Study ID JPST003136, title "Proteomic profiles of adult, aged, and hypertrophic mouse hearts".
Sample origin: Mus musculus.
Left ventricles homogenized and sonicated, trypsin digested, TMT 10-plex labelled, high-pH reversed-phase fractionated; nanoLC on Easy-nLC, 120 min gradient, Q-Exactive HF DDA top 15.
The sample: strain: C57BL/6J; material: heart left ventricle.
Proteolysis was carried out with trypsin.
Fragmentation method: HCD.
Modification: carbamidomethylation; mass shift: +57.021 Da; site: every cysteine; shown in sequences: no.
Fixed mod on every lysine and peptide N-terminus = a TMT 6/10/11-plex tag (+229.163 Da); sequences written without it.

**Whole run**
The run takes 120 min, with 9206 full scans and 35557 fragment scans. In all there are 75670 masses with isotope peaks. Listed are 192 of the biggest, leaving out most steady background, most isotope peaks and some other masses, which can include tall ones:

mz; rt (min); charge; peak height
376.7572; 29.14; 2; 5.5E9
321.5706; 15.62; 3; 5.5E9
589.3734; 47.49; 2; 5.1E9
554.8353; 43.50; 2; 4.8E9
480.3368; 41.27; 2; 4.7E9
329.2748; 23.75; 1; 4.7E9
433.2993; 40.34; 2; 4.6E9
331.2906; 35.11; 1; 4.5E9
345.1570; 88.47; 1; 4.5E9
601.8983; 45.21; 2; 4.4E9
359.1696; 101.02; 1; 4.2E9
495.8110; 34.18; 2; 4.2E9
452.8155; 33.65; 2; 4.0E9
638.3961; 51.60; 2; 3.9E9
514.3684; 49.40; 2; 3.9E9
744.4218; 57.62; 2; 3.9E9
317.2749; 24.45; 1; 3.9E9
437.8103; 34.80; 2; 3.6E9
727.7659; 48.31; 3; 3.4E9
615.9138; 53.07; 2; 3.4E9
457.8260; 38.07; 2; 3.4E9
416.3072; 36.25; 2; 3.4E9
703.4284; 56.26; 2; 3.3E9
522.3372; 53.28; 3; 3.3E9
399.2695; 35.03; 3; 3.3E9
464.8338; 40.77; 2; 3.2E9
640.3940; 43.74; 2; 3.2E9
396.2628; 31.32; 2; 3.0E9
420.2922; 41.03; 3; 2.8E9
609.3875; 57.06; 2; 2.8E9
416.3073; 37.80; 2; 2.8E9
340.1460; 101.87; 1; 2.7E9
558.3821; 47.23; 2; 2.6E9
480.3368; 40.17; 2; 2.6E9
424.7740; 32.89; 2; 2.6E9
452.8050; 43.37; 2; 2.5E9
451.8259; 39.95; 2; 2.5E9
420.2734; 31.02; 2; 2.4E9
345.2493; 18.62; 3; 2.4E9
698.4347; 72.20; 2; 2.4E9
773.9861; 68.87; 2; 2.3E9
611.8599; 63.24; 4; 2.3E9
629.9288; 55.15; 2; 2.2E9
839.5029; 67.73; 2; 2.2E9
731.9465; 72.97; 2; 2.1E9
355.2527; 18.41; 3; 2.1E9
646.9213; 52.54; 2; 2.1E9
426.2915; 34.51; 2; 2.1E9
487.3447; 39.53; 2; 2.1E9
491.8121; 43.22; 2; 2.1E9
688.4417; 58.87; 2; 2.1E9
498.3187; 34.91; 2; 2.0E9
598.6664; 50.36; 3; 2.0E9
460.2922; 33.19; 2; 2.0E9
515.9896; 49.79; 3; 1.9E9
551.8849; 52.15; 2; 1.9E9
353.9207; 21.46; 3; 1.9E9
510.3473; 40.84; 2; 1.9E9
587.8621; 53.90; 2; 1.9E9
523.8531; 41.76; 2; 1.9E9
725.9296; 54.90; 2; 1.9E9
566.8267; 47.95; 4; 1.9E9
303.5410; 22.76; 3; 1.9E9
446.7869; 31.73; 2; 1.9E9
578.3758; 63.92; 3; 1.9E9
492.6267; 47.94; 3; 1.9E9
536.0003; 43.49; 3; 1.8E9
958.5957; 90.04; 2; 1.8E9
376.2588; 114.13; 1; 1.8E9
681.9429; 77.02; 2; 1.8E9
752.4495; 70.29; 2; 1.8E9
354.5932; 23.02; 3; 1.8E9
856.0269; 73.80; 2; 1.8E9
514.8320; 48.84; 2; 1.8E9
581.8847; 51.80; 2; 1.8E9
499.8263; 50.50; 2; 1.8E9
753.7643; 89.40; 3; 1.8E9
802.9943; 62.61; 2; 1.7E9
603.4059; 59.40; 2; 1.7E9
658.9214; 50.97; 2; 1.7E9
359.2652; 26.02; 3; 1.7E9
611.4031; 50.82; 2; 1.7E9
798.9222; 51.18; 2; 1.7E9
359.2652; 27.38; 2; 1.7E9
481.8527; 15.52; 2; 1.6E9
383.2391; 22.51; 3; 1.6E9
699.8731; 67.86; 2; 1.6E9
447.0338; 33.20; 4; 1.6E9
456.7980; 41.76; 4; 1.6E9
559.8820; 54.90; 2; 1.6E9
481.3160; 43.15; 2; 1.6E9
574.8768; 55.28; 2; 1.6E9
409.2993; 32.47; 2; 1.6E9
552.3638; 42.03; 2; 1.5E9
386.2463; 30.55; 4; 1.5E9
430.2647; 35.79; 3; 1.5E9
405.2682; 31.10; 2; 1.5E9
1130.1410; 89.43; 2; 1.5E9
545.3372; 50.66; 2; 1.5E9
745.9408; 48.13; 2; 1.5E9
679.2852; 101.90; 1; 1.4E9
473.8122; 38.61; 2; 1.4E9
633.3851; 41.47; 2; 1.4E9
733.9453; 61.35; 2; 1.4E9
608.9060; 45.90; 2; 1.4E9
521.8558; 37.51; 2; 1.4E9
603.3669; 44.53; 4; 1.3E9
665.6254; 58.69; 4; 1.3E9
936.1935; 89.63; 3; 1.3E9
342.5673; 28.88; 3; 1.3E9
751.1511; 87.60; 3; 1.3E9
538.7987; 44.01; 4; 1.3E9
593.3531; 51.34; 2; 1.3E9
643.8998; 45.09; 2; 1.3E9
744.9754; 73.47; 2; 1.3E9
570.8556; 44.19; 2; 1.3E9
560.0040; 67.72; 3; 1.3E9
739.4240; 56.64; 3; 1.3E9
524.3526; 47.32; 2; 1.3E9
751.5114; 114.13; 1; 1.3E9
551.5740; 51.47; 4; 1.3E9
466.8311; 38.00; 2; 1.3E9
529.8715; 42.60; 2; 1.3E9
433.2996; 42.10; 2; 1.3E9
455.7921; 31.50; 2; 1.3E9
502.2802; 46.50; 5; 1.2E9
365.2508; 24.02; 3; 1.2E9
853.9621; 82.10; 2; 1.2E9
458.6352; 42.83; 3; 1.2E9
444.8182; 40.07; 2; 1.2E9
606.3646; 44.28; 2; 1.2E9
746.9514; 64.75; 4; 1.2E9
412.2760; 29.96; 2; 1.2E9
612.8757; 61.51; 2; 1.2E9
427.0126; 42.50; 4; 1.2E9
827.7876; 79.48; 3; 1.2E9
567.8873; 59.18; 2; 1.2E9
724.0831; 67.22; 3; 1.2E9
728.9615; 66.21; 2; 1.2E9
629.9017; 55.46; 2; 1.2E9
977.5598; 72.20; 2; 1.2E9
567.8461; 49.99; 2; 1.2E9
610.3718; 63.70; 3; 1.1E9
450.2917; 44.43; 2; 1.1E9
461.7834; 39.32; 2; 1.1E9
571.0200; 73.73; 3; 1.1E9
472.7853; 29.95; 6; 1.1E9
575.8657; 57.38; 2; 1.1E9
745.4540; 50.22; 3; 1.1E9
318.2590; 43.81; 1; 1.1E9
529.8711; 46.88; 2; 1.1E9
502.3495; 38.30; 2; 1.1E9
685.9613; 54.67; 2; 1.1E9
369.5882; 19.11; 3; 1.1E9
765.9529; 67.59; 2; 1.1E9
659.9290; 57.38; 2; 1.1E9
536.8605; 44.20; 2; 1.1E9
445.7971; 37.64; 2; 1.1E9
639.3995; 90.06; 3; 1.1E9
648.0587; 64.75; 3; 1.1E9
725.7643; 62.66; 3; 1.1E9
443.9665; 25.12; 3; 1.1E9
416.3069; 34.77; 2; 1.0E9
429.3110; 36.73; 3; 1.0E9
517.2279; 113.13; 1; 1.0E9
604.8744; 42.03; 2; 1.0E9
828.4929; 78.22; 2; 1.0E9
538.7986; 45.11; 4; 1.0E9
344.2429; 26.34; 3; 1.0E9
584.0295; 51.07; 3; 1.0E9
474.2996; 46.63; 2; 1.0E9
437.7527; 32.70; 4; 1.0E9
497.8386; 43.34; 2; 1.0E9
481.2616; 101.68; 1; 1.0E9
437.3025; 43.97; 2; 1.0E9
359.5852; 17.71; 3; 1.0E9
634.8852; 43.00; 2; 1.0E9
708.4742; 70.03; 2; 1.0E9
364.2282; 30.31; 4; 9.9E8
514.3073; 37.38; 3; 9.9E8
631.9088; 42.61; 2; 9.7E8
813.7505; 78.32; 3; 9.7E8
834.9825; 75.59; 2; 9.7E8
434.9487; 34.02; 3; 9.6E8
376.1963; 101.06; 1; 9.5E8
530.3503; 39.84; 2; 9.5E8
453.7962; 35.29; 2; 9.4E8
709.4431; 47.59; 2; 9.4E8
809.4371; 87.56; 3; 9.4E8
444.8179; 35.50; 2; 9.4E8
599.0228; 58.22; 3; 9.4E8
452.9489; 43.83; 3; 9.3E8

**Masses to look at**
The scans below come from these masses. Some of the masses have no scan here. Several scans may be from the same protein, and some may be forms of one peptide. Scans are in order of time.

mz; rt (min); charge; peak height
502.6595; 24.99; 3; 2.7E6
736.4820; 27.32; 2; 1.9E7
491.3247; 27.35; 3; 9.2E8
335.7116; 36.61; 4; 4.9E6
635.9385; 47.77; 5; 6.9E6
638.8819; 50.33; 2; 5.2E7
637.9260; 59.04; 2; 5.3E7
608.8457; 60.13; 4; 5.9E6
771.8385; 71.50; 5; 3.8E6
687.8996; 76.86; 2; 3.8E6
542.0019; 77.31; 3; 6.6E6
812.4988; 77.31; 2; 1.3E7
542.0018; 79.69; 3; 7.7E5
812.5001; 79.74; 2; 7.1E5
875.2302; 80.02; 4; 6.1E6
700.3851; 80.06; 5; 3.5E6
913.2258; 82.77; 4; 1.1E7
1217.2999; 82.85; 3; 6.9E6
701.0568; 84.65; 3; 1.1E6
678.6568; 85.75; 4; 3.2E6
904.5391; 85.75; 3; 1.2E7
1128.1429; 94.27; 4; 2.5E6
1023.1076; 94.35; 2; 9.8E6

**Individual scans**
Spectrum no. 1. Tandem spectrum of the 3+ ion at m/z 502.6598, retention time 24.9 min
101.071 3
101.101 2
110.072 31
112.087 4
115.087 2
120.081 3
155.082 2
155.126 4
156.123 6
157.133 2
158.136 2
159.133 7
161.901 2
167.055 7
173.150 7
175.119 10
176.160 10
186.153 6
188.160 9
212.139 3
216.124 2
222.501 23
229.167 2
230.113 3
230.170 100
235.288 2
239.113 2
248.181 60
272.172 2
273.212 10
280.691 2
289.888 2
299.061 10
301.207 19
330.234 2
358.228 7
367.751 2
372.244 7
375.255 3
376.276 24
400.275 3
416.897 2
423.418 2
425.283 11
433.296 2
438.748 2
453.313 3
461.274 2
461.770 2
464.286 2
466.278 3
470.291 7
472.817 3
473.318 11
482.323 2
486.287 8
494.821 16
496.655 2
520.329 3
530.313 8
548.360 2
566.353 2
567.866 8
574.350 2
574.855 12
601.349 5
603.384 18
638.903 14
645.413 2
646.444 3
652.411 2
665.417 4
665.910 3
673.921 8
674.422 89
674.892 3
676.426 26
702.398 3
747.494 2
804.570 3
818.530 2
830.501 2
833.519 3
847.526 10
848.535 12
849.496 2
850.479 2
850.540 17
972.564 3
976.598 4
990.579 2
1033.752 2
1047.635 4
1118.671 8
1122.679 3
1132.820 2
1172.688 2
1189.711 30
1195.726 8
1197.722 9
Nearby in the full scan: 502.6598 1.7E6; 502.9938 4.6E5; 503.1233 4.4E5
Assigned peaks: cleaved tag 230.170 | a1 273.212 | b1 301.207 | b2 372.244 | y1 376.276 | y4^2 453.313 | p-18^3 496.655 | b4 530.313 | y7^2 567.866 | b5 601.349 | y8^2 603.384 | b6 702.398 | y3 804.570
Proposed sequence: AAGTATAKK (strong)

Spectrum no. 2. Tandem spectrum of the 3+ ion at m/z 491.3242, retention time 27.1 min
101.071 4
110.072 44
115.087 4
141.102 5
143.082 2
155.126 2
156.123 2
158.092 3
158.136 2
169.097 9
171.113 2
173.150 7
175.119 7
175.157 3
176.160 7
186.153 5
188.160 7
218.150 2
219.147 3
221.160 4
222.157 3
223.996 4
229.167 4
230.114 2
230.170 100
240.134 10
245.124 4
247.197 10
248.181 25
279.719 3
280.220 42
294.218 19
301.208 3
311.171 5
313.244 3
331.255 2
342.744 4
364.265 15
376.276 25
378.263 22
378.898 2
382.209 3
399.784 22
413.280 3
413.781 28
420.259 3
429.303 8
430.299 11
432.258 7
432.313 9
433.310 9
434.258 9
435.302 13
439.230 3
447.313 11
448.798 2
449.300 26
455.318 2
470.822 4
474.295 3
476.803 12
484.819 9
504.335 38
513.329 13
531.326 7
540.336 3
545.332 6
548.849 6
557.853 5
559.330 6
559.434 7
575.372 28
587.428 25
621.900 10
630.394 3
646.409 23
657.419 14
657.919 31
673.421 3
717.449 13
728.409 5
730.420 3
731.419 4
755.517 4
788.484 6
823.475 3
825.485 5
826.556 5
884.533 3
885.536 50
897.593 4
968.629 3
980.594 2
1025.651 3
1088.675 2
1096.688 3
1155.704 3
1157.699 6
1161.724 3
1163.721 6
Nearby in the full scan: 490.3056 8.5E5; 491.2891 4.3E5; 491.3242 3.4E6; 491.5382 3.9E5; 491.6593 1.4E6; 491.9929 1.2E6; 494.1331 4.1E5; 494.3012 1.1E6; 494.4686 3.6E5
Assigned peaks: cleaved tag 230.170 | PAA internal 240.134 | b1^2 294.218 | PAAA internal 311.171 | b2^2 342.744 | y1 376.276 | b3^2 378.263 | PAAAA internal 382.209 | b4^2 413.781 | y2-18 429.303 | PAAAAG internal 439.230 | y2 447.313 | b5^2 449.300 | b6^2 484.819 | y3 504.335 | b7^2 513.329 | b8-17^2 540.336 | b8^2 548.849 | a1 559.434 | y4 575.372 | b1 587.428 | y5 646.409 | y6 717.449 | b3 755.517 | y7 788.484 | b4 826.556 | y8 885.536 | b5 897.593 | b6 968.629 | b7 1025.651 | b8 1096.688
Proposed sequence: KPAAAAGAK (very strong)

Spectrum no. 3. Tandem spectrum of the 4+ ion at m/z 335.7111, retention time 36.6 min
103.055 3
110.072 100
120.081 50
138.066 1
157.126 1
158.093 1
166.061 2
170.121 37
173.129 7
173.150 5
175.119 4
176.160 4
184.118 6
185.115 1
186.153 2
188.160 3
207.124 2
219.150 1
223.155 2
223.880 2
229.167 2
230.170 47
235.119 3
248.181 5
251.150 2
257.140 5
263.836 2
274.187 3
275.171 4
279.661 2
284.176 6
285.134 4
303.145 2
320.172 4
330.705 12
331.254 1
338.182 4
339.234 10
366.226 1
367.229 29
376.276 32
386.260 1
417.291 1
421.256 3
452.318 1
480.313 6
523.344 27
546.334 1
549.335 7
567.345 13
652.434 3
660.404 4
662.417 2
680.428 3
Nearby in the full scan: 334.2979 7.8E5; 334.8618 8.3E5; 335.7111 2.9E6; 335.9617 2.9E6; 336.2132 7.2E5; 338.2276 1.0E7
Assigned peaks: imm(H) 110.072 | imm(F) 120.081 | b1^2 184.118 | IH-28 internal 223.155 | cleaved tag 230.170 | IH internal 251.150 | HF-28 internal 257.140 | b3-18^2 275.171 | b3^2 284.176 | HF internal 285.134 | SIH-18 internal 320.172 | y3^2 330.705 | SIH internal 338.182 | a1 339.234 | b1 367.229 | y1 376.276 | a2 452.318 | b2 480.313 | y2 523.344 | b3-18 549.335 | b3 567.345 | a4 652.434 | y3 660.404 | b4-18 662.417 | b4 680.428
Proposed sequence: HISIHFK (very strong)

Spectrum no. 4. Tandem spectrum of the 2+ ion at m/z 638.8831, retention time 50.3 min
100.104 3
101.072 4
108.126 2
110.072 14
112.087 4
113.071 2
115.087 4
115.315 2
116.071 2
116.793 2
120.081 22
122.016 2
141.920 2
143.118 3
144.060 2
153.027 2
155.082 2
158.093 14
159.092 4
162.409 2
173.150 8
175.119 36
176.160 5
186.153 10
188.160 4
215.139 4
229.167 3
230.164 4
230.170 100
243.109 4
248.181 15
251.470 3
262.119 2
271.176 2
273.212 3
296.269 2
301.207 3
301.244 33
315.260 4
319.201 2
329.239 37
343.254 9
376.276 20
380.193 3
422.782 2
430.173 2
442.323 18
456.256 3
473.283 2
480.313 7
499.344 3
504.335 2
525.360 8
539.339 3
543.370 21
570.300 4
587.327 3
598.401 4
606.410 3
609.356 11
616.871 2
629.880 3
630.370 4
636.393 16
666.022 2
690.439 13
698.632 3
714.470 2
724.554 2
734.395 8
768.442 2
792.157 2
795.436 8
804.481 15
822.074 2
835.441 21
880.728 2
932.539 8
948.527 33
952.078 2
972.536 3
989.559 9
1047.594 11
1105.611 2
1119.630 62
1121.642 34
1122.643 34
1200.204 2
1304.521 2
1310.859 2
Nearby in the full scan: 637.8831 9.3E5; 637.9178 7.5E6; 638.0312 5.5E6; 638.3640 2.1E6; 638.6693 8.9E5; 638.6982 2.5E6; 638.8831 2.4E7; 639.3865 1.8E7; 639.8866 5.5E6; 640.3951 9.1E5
Assigned peaks: imm(Q) 101.072 | imm(R-17) 112.087 | imm(F) 120.081 | y1-17 158.093 | y1 175.119 | cleaved tag 230.170 | y2-17 271.176 | a1 301.244 | b1 329.239 | b2 442.323 | y4-17 456.256 | y4 473.283 | b3-18 525.360 | b3 543.370 | y5-17 570.300 | y5 587.327 | p-18^2 629.880 | p-17^2 630.370 | b4 690.439 | y6 734.395 | b5 804.481 | y7 835.441 | b6 932.539 | y8 948.527 | b7-17 972.536 | b7 989.559
Proposed sequence: VITFNQGLR (very strong)

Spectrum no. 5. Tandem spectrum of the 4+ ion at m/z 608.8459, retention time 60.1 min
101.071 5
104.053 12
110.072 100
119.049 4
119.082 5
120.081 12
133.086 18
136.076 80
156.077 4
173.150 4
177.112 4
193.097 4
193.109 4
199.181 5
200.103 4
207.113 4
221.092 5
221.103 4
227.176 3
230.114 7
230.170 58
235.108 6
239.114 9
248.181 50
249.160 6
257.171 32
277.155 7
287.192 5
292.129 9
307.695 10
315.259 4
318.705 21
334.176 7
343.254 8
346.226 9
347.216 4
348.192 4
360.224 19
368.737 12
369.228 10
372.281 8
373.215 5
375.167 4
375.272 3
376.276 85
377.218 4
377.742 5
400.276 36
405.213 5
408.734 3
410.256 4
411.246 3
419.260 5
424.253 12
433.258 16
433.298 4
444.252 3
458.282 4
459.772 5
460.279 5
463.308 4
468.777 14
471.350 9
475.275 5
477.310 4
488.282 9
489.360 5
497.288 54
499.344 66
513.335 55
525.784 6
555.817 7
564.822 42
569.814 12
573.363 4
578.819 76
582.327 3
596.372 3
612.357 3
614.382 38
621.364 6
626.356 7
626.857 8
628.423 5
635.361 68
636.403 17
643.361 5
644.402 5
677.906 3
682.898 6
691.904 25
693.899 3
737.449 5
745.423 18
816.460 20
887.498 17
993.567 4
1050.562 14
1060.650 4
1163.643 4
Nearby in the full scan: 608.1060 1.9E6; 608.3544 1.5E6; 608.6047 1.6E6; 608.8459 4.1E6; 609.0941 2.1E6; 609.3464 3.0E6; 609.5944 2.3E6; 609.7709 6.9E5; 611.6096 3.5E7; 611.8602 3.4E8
Assigned peaks: imm(Q) 101.071 | imm(M) 104.053 | imm(H) 110.072 | imm(Y) 136.076 | GY-28 internal 193.097 | LL-28 internal 199.181 | QA internal 200.103 | YA-28 internal 207.113 | GY internal 221.092 | HT-18 internal 221.103 | LL internal 227.176 | TQ internal 230.114 | cleaved tag 230.170 | YA internal 235.108 | HT internal 239.114 | YL-28 internal 249.160 | y2^2 257.171 | YL internal 277.155 | b1 287.192 | AGY internal 292.129 | y3^2 307.695 | b4^2 318.705 | GYL internal 334.176 | LYA internal 348.192 | b5-18^2 360.224 | b5^2 369.228 | a2 372.281 | y4^2 373.215 | AAMT internal 375.167 | y1 376.276 | b2 400.276 | AGYL internal 405.213 | y5^2 408.734 | b6-18^2 424.253 | b6^2 433.258 | y6^2 444.252 | b7-18^2 459.772 | b7^2 468.777 | a3 471.350 | b8-18^2 488.282 | b8^2 497.288 | b3 499.344 | y2 513.335 | y7^2 525.784 | b9-18^2 569.814 | b9^2 578.819 | y8^2 582.327 | y3-18 596.372 | y3 614.382 | b10-18^2 626.356 | b10-18^2+i 626.857 | b10^2 635.361 | b4 636.403 | b11-18^2 682.898 | b11^2 691.904 | b5 737.449 | y4 745.423 | y5 816.460 | y6 887.498 | b8 993.567 | y7 1050.562 | y8 1163.643
Proposed sequence: GLVHTQAGYLLYAAMTHK (very strong)

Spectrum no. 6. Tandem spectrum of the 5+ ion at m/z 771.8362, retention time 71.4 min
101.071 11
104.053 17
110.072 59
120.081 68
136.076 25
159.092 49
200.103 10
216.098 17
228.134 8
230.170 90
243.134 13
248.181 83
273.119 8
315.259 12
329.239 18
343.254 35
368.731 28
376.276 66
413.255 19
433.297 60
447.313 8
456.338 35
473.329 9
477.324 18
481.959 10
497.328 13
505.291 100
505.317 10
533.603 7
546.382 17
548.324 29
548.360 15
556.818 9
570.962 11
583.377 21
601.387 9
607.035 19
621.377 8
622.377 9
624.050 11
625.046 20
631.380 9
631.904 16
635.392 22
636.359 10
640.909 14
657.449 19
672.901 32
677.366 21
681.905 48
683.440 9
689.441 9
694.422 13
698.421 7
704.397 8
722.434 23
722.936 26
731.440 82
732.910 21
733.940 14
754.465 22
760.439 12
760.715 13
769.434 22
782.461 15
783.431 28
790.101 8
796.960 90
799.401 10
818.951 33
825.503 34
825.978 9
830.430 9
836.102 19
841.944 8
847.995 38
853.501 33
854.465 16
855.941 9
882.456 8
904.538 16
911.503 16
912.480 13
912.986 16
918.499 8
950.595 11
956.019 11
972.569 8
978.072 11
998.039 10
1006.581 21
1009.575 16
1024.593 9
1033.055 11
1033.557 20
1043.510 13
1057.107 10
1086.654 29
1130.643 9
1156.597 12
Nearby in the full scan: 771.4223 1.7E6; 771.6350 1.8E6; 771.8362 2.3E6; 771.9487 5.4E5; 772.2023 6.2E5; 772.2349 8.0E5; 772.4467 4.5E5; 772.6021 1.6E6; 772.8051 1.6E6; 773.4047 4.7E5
Assigned peaks: imm(Q) 101.071 | imm(M) 104.053 | imm(H) 110.072 | imm(F) 120.081 | TGG internal 216.098 | GGI internal 228.134 | cleaved tag 230.170 | y1 376.276 | y6^2 505.291 | y2 505.317 | b7-18^2 622.377 | b7^2 631.380 | b8-18^2 672.901 | b8^2 681.905 | y10^2 704.397 | b9-18^2 722.434 | b9-18^2+i 722.936 | b9^2 731.440 | y11^2 732.910 | y12^2 783.431 | b10^2 796.960 | y13^2 818.951 | b11^2 853.501 | y14^2 854.465 | y15^2 918.499 | y6 1009.575
Proposed sequence: KFITPESTVMLLEAQAATGGIIDPHRNEK as its M+1 isotope (very strong)

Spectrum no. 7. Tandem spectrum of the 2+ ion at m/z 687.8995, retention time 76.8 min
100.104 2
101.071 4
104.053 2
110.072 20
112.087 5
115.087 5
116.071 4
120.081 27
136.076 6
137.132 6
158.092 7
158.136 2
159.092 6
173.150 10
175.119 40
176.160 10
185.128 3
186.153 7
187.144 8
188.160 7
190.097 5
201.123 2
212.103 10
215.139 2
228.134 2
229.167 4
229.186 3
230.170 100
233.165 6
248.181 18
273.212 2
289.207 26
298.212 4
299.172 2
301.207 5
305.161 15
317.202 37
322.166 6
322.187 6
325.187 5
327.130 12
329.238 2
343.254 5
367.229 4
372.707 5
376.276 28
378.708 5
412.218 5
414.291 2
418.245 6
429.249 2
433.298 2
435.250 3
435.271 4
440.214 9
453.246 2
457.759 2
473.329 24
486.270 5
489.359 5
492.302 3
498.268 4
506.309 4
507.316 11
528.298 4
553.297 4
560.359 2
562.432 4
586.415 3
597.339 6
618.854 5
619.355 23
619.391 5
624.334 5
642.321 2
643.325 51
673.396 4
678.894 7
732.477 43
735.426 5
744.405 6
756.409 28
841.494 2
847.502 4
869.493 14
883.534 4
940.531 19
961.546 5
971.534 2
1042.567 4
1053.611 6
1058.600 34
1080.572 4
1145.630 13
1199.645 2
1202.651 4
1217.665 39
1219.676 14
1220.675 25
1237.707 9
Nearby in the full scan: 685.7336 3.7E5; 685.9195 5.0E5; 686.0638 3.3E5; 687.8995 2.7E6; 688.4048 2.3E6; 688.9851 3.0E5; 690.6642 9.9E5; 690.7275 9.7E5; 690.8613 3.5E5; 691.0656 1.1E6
Assigned peaks: imm(R-17) 112.087 | imm(F) 120.081 | y1-17 158.092 | y1 175.119 | cleaved tag 230.170 | a1 289.207 | LLA internal 298.212 | y2-17 305.161 | b1 317.202 | y2 322.187 | PND internal 327.130 | y3-17 418.245 | y3 435.271 | PNDL internal 440.214 | y4 506.309 | b3 528.298 | PNDLL internal 553.297 | y5 619.391 | PNDLLA internal 624.334 | b4 643.325 | p-18^2 678.894 | y6 732.477 | b5 756.409 | a6 841.494 | y7 847.502 | b6 869.493 | b7 940.531 | y8 961.546 | b8 1053.611 | y9 1058.600
Proposed sequence: SPNDLLALFR (very strong)
Another precursor seems to contribute: HMVFLGGAVLADIMK (3+, m/z 687.40): y1 376.276 | b2 498.268 | y2 507.316 | b3 597.339 | y4 735.426 | b4 744.405 | b7 971.534 | b8 1042.567

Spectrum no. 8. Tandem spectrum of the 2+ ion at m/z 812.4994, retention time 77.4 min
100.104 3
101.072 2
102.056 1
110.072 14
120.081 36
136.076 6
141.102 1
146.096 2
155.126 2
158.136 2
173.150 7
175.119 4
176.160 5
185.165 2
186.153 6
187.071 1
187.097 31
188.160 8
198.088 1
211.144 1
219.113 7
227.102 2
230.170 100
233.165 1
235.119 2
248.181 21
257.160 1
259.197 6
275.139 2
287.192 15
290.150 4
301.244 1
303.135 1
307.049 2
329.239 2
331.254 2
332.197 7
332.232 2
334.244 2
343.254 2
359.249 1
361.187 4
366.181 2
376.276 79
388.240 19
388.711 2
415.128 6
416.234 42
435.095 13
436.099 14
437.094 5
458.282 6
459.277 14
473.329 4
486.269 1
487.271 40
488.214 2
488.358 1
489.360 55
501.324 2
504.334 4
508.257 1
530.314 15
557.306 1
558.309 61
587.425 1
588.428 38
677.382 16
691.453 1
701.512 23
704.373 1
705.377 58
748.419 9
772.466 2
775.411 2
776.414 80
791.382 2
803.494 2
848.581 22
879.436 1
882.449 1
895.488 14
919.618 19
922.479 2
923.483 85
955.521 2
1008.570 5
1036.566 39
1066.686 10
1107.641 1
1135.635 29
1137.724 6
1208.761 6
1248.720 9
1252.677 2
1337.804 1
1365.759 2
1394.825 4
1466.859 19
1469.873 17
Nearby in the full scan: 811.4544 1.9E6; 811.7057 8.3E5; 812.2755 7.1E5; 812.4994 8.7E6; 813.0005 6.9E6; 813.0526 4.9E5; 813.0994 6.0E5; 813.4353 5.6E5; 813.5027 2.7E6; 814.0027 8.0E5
Assigned peaks: imm(E) 102.056 | imm(F) 120.081 | AF internal 219.113 | cleaved tag 230.170 | a1 259.197 | b1 287.192 | AAF internal 290.150 | AFI internal 332.197 | y1-17 359.249 | AAFA internal 361.187 | FAF internal 366.181 | y1 376.276 | a2 388.240 | b2 416.234 | a3 459.277 | b3 487.271 | y2 489.360 | a4 530.314 | b4 558.309 | y3 588.428 | a5 677.382 | y4 701.512 | b5 705.377 | a6 748.419 | b6 776.414 | p-18^2 803.494 | y5 848.581 | a7 895.488 | y6 919.618 | b7 923.483 | a8 1008.570 | b8 1036.566 | y7 1066.686 | a9 1107.641 | b9 1135.635 | y8 1137.724 | y9 1208.761 | b10 1248.720 | y10 1337.804
Proposed sequence: GEAAFAFIVLK (very strong)

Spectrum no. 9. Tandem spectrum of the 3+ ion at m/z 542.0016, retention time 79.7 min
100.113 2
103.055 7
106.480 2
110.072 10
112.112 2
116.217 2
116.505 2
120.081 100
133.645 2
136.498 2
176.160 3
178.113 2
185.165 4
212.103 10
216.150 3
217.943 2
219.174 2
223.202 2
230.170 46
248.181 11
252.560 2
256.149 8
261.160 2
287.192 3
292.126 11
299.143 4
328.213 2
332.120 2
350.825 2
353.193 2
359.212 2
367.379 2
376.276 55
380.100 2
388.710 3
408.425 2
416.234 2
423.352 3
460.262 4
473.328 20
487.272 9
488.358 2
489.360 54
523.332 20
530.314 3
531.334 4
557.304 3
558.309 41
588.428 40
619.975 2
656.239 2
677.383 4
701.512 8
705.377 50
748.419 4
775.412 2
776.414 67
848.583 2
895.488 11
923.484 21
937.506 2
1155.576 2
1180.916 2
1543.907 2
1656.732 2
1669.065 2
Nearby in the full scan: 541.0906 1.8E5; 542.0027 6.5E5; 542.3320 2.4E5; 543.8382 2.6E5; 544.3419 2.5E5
Same neutral mass as scan 8, in a different charge state, but 2 min later. Recurring here: that scan's b5, b6, b7, y1, y2, y3, y4 and y5.
Assigned peaks: imm(F) 120.081 | cleaved tag 230.170 | FI internal 261.160 | b1 287.192 | y1 376.276 | b2 416.234 | b3 487.272 | y2 489.360 | a4 530.314 | b4 558.309 | y3 588.428 | a5 677.383 | y4 701.512 | b5 705.377 | a6 748.419 | b6 776.414 | y5 848.583 | a7 895.488 | b7 923.484
Proposed sequence: GEAAFAFIVLK (very strong)

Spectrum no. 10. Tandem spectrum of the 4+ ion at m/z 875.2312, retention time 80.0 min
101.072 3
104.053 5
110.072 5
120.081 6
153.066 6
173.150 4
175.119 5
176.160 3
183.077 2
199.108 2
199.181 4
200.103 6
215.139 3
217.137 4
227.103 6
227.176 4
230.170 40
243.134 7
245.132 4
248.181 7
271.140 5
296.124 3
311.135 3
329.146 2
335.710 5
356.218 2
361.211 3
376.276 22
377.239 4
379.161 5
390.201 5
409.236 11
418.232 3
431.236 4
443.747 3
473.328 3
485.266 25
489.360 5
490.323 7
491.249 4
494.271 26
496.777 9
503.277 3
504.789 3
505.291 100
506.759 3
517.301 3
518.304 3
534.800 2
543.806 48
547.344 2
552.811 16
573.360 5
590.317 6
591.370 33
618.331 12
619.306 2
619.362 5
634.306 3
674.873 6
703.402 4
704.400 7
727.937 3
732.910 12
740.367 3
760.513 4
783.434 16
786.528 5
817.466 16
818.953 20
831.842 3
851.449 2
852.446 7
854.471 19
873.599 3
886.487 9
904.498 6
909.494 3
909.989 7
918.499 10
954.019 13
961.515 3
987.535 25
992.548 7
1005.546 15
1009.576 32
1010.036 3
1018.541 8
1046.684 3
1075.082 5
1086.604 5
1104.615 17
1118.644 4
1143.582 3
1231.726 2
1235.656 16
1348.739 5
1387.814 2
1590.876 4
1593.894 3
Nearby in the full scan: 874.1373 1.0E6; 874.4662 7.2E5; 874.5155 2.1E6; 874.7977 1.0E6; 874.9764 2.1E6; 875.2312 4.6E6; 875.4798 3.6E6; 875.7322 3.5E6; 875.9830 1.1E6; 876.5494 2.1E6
Assigned peaks: imm(Q) 101.072 | imm(M) 104.053 | imm(H) 110.072 | imm(F) 120.081 | TP internal 199.108 | LL-28 internal 199.181 | AQ internal 200.103 | IT internal 215.139 | ML-28 internal 217.137 | PE internal 227.103 | LL internal 227.176 | cleaved tag 230.170 | LE internal 243.134 | ML internal 245.132 | AQA internal 271.140 | EAQ-18 internal 311.135 | EAQ internal 329.146 | LLE internal 356.218 | y1 376.276 | b1 377.239 | b2 490.323 | y6-17^2 496.777 | y6^2 505.291 | b3-18 573.360 | b3 591.370 | y3 619.362 | PHRNE internal 634.306 | y10^2 704.400 | y11^2 732.910 | y12^2 783.434 | b5 817.466 | y13^2 818.953 | y14^2 854.471 | b6-18 886.487 | b6 904.498 | y15-18^2 909.494 | y15-17^2 909.989 | y15^2 918.499 | y16^2 954.019 | b7-18 987.535 | y6-17 992.548 | b7 1005.546 | y6 1009.576 | y17-17^2 1010.036 | y17^2 1018.541 | y18^2 1075.082 | b8-18 1086.604 | b8 1104.615 | b9 1235.656 | b10 1348.739 | b12 1590.876
Proposed sequence: FITPESTVMLLEAQAATGGIIDPHRNEK as its M+1 isotope (very strong)

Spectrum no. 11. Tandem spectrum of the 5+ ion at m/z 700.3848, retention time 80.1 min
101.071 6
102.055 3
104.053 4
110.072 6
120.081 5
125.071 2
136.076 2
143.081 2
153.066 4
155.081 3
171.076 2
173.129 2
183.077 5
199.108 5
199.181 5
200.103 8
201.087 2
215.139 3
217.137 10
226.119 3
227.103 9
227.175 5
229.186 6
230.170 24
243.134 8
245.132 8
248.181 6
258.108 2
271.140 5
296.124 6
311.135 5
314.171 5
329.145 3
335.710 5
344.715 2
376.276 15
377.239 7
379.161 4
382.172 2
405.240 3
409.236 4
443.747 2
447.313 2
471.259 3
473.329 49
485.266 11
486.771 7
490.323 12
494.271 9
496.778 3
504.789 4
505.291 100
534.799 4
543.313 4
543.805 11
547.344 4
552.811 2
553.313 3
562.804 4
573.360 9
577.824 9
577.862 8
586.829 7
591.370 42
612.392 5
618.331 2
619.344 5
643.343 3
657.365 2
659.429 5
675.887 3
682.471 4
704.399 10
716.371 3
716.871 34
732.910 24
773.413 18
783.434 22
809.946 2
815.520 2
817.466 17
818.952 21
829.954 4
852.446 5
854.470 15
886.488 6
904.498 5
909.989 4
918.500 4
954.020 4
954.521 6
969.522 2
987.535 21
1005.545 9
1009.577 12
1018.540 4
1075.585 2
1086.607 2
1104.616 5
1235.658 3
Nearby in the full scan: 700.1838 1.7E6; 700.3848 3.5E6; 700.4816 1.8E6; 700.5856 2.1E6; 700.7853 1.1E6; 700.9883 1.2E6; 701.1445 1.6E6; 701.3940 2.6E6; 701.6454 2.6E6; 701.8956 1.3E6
Assigned peaks: imm(Q) 101.071 | imm(E) 102.055 | imm(M) 104.053 | imm(H) 110.072 | imm(F) 120.081 | AA internal 143.081 | EA-18 internal 183.077 | TP internal 199.108 | LL-28 internal 199.181 | AQ internal 200.103 | EA internal 201.087 | IT internal 215.139 | ML-28 internal 217.137 | PE internal 227.103 | LL internal 227.175 | cleaved tag 230.170 | LE internal 243.134 | ML internal 245.132 | AQA internal 271.140 | EAQ-18 internal 311.135 | LEA internal 314.171 | EAQ internal 329.145 | y1 376.276 | b1 377.239 | b2 490.323 | y6-17^2 496.778 | y6^2 505.291 | y7^2 562.804 | b3-18 573.360 | b3 591.370 | y8^2 619.344 | y9^2 675.887 | y10^2 704.399 | y11^2 732.910 | y12^2 783.434 | y13-18^2 809.946 | b5 817.466 | y13^2 818.952 | y14^2 854.470 | b6-18 886.488 | b6 904.498 | y15-17^2 909.989 | y15^2 918.500 | y16^2 954.020 | y16^2+i 954.521 | y25^3 969.522 | b7-18 987.535 | b7 1005.545 | y6 1009.577 | y17^2 1018.540 | b8-18 1086.607 | b8 1104.616 | b9 1235.658
Proposed sequence: FITPESTVMLLEAQAATGGIIDPHRNEK as its M+1 isotope (very strong)

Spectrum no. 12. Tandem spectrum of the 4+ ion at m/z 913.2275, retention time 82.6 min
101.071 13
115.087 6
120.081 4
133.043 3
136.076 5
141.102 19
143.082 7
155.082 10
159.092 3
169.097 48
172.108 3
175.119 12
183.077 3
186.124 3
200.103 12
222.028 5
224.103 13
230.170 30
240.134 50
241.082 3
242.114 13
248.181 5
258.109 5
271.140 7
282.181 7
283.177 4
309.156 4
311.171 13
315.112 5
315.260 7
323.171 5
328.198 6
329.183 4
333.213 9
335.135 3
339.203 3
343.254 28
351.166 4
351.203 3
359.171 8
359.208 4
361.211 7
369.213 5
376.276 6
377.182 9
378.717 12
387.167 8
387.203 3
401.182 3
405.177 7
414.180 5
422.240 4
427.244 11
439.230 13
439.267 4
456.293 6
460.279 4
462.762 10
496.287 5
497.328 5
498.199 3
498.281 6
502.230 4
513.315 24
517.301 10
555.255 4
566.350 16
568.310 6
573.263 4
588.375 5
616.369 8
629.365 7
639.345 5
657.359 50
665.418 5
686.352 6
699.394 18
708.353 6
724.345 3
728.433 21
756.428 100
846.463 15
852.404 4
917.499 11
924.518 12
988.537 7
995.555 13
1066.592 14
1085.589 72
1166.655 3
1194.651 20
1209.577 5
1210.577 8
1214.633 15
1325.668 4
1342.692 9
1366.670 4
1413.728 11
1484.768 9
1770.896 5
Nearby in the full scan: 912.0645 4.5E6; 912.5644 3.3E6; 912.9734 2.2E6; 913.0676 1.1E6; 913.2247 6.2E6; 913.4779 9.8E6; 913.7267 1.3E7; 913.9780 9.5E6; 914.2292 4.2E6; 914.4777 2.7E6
Assigned peaks: imm(Q) 101.071 | AA-28 internal 115.087 | imm(F) 120.081 | imm(C(cam)) 133.043 | imm(Y) 136.076 | PA-28 internal 141.102 | AA internal 143.082 | PG internal 155.082 | imm(W) 159.092 | PA internal 169.097 | AQ-28 internal 172.108 | y1 175.119 | AQ internal 200.103 | PGS-18 internal 224.103 | cleaved tag 230.170 | PAA internal 240.134 | PGS internal 242.114 | QE internal 258.109 | AAQ internal 271.140 | PAL internal 282.181 | PAAA internal 311.171 | PGC internal 315.112 | a1 315.260 | VPAA internal 339.203 | b1 343.254 | PALS internal 369.213 | PAAF internal 387.203 | PGSY internal 405.177 | PGCV internal 414.180 | PAAAQ internal 439.230 | y4-17 439.267 | y4 456.293 | y5-17 496.287 | b3 497.328 | PGSYP internal 502.230 | y5 513.315 | PALSAQ internal 568.310 | PGSYPA internal 573.263 | a4 629.365 | b4-18 639.345 | b4 657.359 | y6 699.394 | a5 728.433 | b5 756.428 | y7 846.463 | y8 917.499 | b7 924.518 | y9 988.537 | b8 995.555 | b9 1066.592 | y10 1085.589 | a10 1166.655 | b10 1194.651 | y11 1214.633 | y12-17 1325.668 | y12 1342.692 | y13 1413.728 | y14 1484.768 | y17 1770.896
Proposed sequence: LPGCVPAAAQPGSYPALSAQAAQEPAAFWGPLAR (very strong)

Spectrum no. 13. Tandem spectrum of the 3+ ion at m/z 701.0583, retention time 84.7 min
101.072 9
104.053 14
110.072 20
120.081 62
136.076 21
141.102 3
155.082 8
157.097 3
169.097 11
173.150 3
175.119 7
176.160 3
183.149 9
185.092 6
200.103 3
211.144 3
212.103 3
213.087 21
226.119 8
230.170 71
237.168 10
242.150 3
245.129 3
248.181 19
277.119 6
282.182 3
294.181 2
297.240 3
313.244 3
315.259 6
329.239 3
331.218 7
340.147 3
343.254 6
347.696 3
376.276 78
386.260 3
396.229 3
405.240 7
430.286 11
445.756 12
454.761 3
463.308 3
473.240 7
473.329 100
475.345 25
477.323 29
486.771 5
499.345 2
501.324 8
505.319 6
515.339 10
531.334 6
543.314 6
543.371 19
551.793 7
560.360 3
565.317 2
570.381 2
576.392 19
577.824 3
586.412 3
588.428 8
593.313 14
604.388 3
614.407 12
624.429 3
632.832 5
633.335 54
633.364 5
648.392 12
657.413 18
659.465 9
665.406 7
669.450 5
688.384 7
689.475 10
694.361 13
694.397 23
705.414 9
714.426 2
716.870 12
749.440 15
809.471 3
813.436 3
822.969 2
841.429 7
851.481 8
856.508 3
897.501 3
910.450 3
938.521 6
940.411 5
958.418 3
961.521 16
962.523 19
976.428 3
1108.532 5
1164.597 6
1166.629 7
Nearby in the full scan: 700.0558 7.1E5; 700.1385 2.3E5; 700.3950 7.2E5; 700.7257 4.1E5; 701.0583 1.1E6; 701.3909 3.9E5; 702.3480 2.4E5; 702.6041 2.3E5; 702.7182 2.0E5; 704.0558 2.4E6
Assigned peaks: imm(M) 104.053 | imm(F) 120.081 | imm(Y) 136.076 | cleaved tag 230.170 | y2^2 237.168 | b1 331.218 | y1 376.276 | PFLD internal 473.240 | y2 473.329 | b3 531.334 | y3 560.360 | y4 657.413 | b4 694.397 | b6 938.521 | b8 1166.629
Proposed sequence: TSIYPFLDFMPSPK (strong)

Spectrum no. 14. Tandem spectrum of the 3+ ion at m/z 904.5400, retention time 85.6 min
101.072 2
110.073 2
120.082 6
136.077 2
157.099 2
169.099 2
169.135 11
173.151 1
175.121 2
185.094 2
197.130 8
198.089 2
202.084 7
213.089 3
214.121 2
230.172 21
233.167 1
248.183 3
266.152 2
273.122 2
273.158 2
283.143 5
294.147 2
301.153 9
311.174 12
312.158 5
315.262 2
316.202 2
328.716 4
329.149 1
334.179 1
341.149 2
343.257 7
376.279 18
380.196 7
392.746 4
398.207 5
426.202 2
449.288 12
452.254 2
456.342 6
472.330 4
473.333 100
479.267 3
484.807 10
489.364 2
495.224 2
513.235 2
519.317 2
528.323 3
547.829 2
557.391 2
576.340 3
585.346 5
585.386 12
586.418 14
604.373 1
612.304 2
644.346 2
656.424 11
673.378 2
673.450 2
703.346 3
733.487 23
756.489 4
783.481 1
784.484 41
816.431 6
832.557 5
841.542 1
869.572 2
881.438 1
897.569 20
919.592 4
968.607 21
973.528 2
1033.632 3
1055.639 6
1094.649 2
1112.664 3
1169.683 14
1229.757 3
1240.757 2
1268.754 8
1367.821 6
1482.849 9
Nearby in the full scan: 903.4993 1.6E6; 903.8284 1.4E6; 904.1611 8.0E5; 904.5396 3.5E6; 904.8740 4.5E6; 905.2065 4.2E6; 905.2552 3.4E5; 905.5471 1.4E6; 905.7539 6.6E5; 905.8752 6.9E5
Assigned peaks: imm(Q) 101.072 | imm(F) 120.082 | GV internal 157.099 | PV-28 internal 169.135 | DP-28 internal 185.094 | PV internal 197.130 | NS internal 202.084 | DP internal 213.089 | VN internal 214.121 | cleaved tag 230.172 | ASGG internal 273.122 | VNS-18 internal 283.143 | VNS internal 301.153 | PVN internal 311.174 | VDP internal 312.158 | a1 315.262 | EAQ internal 329.149 | SVF internal 334.179 | b1 343.257 | y1 376.279 | PVNS internal 398.207 | DPVN internal 426.202 | b2 456.342 | y2 473.333 | a3 557.391 | b3 585.386 | y3 586.418 | PVNSVF internal 644.346 | b4 656.424 | y4 733.487 | a5 756.489 | b5 784.484 | y5 832.557 | a6 869.572 | b6 897.569 | y6 919.592 | b7 968.607 | y7 1033.632 | b8 1055.639 | b9-18 1094.649 | b9 1112.664 | b10 1169.683 | y9 1229.757 | a11 1240.757 | b11 1268.754 | b12 1367.821 | b13 1482.849
Proposed sequence: LLEAQLASGGVVDPVNSVFLPK (strong)

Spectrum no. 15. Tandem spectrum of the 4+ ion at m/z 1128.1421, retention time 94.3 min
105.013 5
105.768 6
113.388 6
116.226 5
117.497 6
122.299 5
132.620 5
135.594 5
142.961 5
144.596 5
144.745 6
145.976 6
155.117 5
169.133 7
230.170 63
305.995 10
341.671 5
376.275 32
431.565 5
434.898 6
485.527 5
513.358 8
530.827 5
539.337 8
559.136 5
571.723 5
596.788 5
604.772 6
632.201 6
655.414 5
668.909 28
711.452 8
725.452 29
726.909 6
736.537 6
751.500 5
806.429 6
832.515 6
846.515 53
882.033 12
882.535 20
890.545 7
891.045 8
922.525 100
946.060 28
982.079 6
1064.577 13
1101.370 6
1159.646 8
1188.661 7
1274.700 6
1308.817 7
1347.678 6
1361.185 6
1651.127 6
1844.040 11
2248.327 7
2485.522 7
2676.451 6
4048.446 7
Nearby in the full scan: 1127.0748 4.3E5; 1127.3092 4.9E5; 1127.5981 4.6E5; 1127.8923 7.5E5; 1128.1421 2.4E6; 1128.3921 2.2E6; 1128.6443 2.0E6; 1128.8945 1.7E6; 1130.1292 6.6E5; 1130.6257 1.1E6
Assigned peaks: cleaved tag 230.170 | y1 376.275 | b3 513.358 | y2 539.337 | b11^2 668.909 | b12^2 725.452 | b5-17 751.500 | b14^2 846.515 | b15^2 882.033 | b15^2+i 882.535 | y14^2 922.525 | b16^2 946.060 | y7 1064.577 | y18^2 1159.646 | y14 1844.040
Proposed sequence: IGLVRPGTALELLEAQAATGFIVDPVSNLRLPVEEAYK as its M+1 isotope (strong)

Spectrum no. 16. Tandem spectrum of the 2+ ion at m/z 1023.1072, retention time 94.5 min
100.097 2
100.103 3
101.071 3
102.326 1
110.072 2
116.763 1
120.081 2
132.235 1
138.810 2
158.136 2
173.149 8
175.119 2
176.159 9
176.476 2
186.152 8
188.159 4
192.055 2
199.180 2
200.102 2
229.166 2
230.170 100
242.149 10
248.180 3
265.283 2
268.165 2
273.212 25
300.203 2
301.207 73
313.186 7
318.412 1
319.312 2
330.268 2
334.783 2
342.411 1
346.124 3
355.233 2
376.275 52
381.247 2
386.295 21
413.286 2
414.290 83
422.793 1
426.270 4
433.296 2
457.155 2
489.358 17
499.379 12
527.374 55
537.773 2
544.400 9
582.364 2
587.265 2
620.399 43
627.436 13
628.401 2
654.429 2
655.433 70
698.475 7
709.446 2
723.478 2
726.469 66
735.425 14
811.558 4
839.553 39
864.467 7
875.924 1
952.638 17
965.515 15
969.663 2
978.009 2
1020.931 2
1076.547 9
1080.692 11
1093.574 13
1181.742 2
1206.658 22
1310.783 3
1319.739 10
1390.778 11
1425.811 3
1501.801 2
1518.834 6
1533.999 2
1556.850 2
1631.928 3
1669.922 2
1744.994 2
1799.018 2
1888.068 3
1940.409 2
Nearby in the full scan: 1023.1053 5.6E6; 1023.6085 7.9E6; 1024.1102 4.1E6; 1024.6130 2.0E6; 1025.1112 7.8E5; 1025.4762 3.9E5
Assigned peaks: imm(Q) 101.071 | QA internal 200.102 | cleaved tag 230.170 | LQ internal 242.149 | a1 273.212 | b1 301.207 | LQA internal 313.186 | TED internal 346.124 | LLQ internal 355.233 | y1 376.275 | a2 386.295 | b2 414.290 | LLQA internal 426.270 | y2 489.358 | a3 499.379 | b3 527.374 | y3 620.399 | a4 627.436 | b4 655.433 | a5 698.475 | b5-17 709.446 | b5 726.469 | y4 735.425 | a6 811.558 | b6 839.553 | y5 864.467 | b7 952.638 | y6 965.515 | y7-17 1076.547 | b8 1080.692 | y7 1093.574 | b9 1181.742 | y8 1206.658 | b10 1310.783 | y9 1319.739 | y10 1390.778 | b11 1425.811 | y11-17 1501.801 | y11 1518.834 | b12 1556.850 | y12 1631.928 | b13 1669.922 | y13 1744.994
Proposed sequence: ALLQAILQTEDMLK (very strong)

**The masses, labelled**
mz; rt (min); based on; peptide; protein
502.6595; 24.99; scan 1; AAGTATAKK; H1-4
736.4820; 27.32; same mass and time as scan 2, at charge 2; KPAAAAGAK; H1-4 (or a close relative)
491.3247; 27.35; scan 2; KPAAAAGAK; H1-4 (or a close relative)
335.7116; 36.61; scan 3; HISIHFK; Blvra
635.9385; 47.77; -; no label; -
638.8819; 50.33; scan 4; VITFNQGLR; Acss1
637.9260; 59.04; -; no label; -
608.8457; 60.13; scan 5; GLVHTQAGYLLYAAMTHK; Acss1
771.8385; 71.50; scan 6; KFITPESTVMLLEAQAATGGIIDPHRNEK as its M+1 isotope; Dsp
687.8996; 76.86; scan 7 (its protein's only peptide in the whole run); SPNDLLALFR; Pxdn (rests on one peptide)
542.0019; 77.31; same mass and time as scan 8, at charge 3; GEAAFAFIVLK; Acss1
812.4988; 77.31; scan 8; GEAAFAFIVLK; Acss1
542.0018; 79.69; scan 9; GEAAFAFIVLK; Acss1
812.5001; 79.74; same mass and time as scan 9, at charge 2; GEAAFAFIVLK; Acss1
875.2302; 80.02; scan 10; FITPESTVMLLEAQAATGGIIDPHRNEK as its M+1 isotope; Dsp
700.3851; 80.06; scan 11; FITPESTVMLLEAQAATGGIIDPHRNEK as its M+1 isotope; Dsp
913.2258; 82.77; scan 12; LPGCVPAAAQPGSYPALSAQAAQEPAAFWGPLAR; Acss1
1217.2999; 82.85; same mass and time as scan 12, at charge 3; LPGCVPAAAQPGSYPALSAQAAQEPAAFWGPLAR; Acss1
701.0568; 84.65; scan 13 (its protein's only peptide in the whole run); TSIYPFLDFMPSPK; Btd (rests on one peptide)
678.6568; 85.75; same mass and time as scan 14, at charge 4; LLEAQLASGGVVDPVNSVFLPK; Dsp
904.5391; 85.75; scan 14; LLEAQLASGGVVDPVNSVFLPK; Dsp
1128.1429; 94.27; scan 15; IGLVRPGTALELLEAQAATGFIVDPVSNLRLPVEEAYK as its M+1 isotope; Dsp
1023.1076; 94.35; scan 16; ALLQAILQTEDMLK; Dsp

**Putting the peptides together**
- Scans 1 and 2: 2 peptides of Histone H1.4 (H1-4, P43274). These scans cover residues 141-149 and 160-168 of its 219 residues. 1 of the peptides could also come from a close relative.
- Scans 4, 5, 8, 9 and 12: 4 peptides of Acetyl-coenzyme A synthetase 2-like, mitochondrial (Acss1, Q99NB1). These scans cover residues 38-71, 209-217, 296-313 and 582-592 of its 682 residues.
- Scans 6, 10, 11, 14, 15 and 16: 5 peptides of Desmoplakin (Dsp, E9Q557). These scans cover residues 784-797, 2050-2078, 2136-2157 and 2292-2329 of its 2883 residues.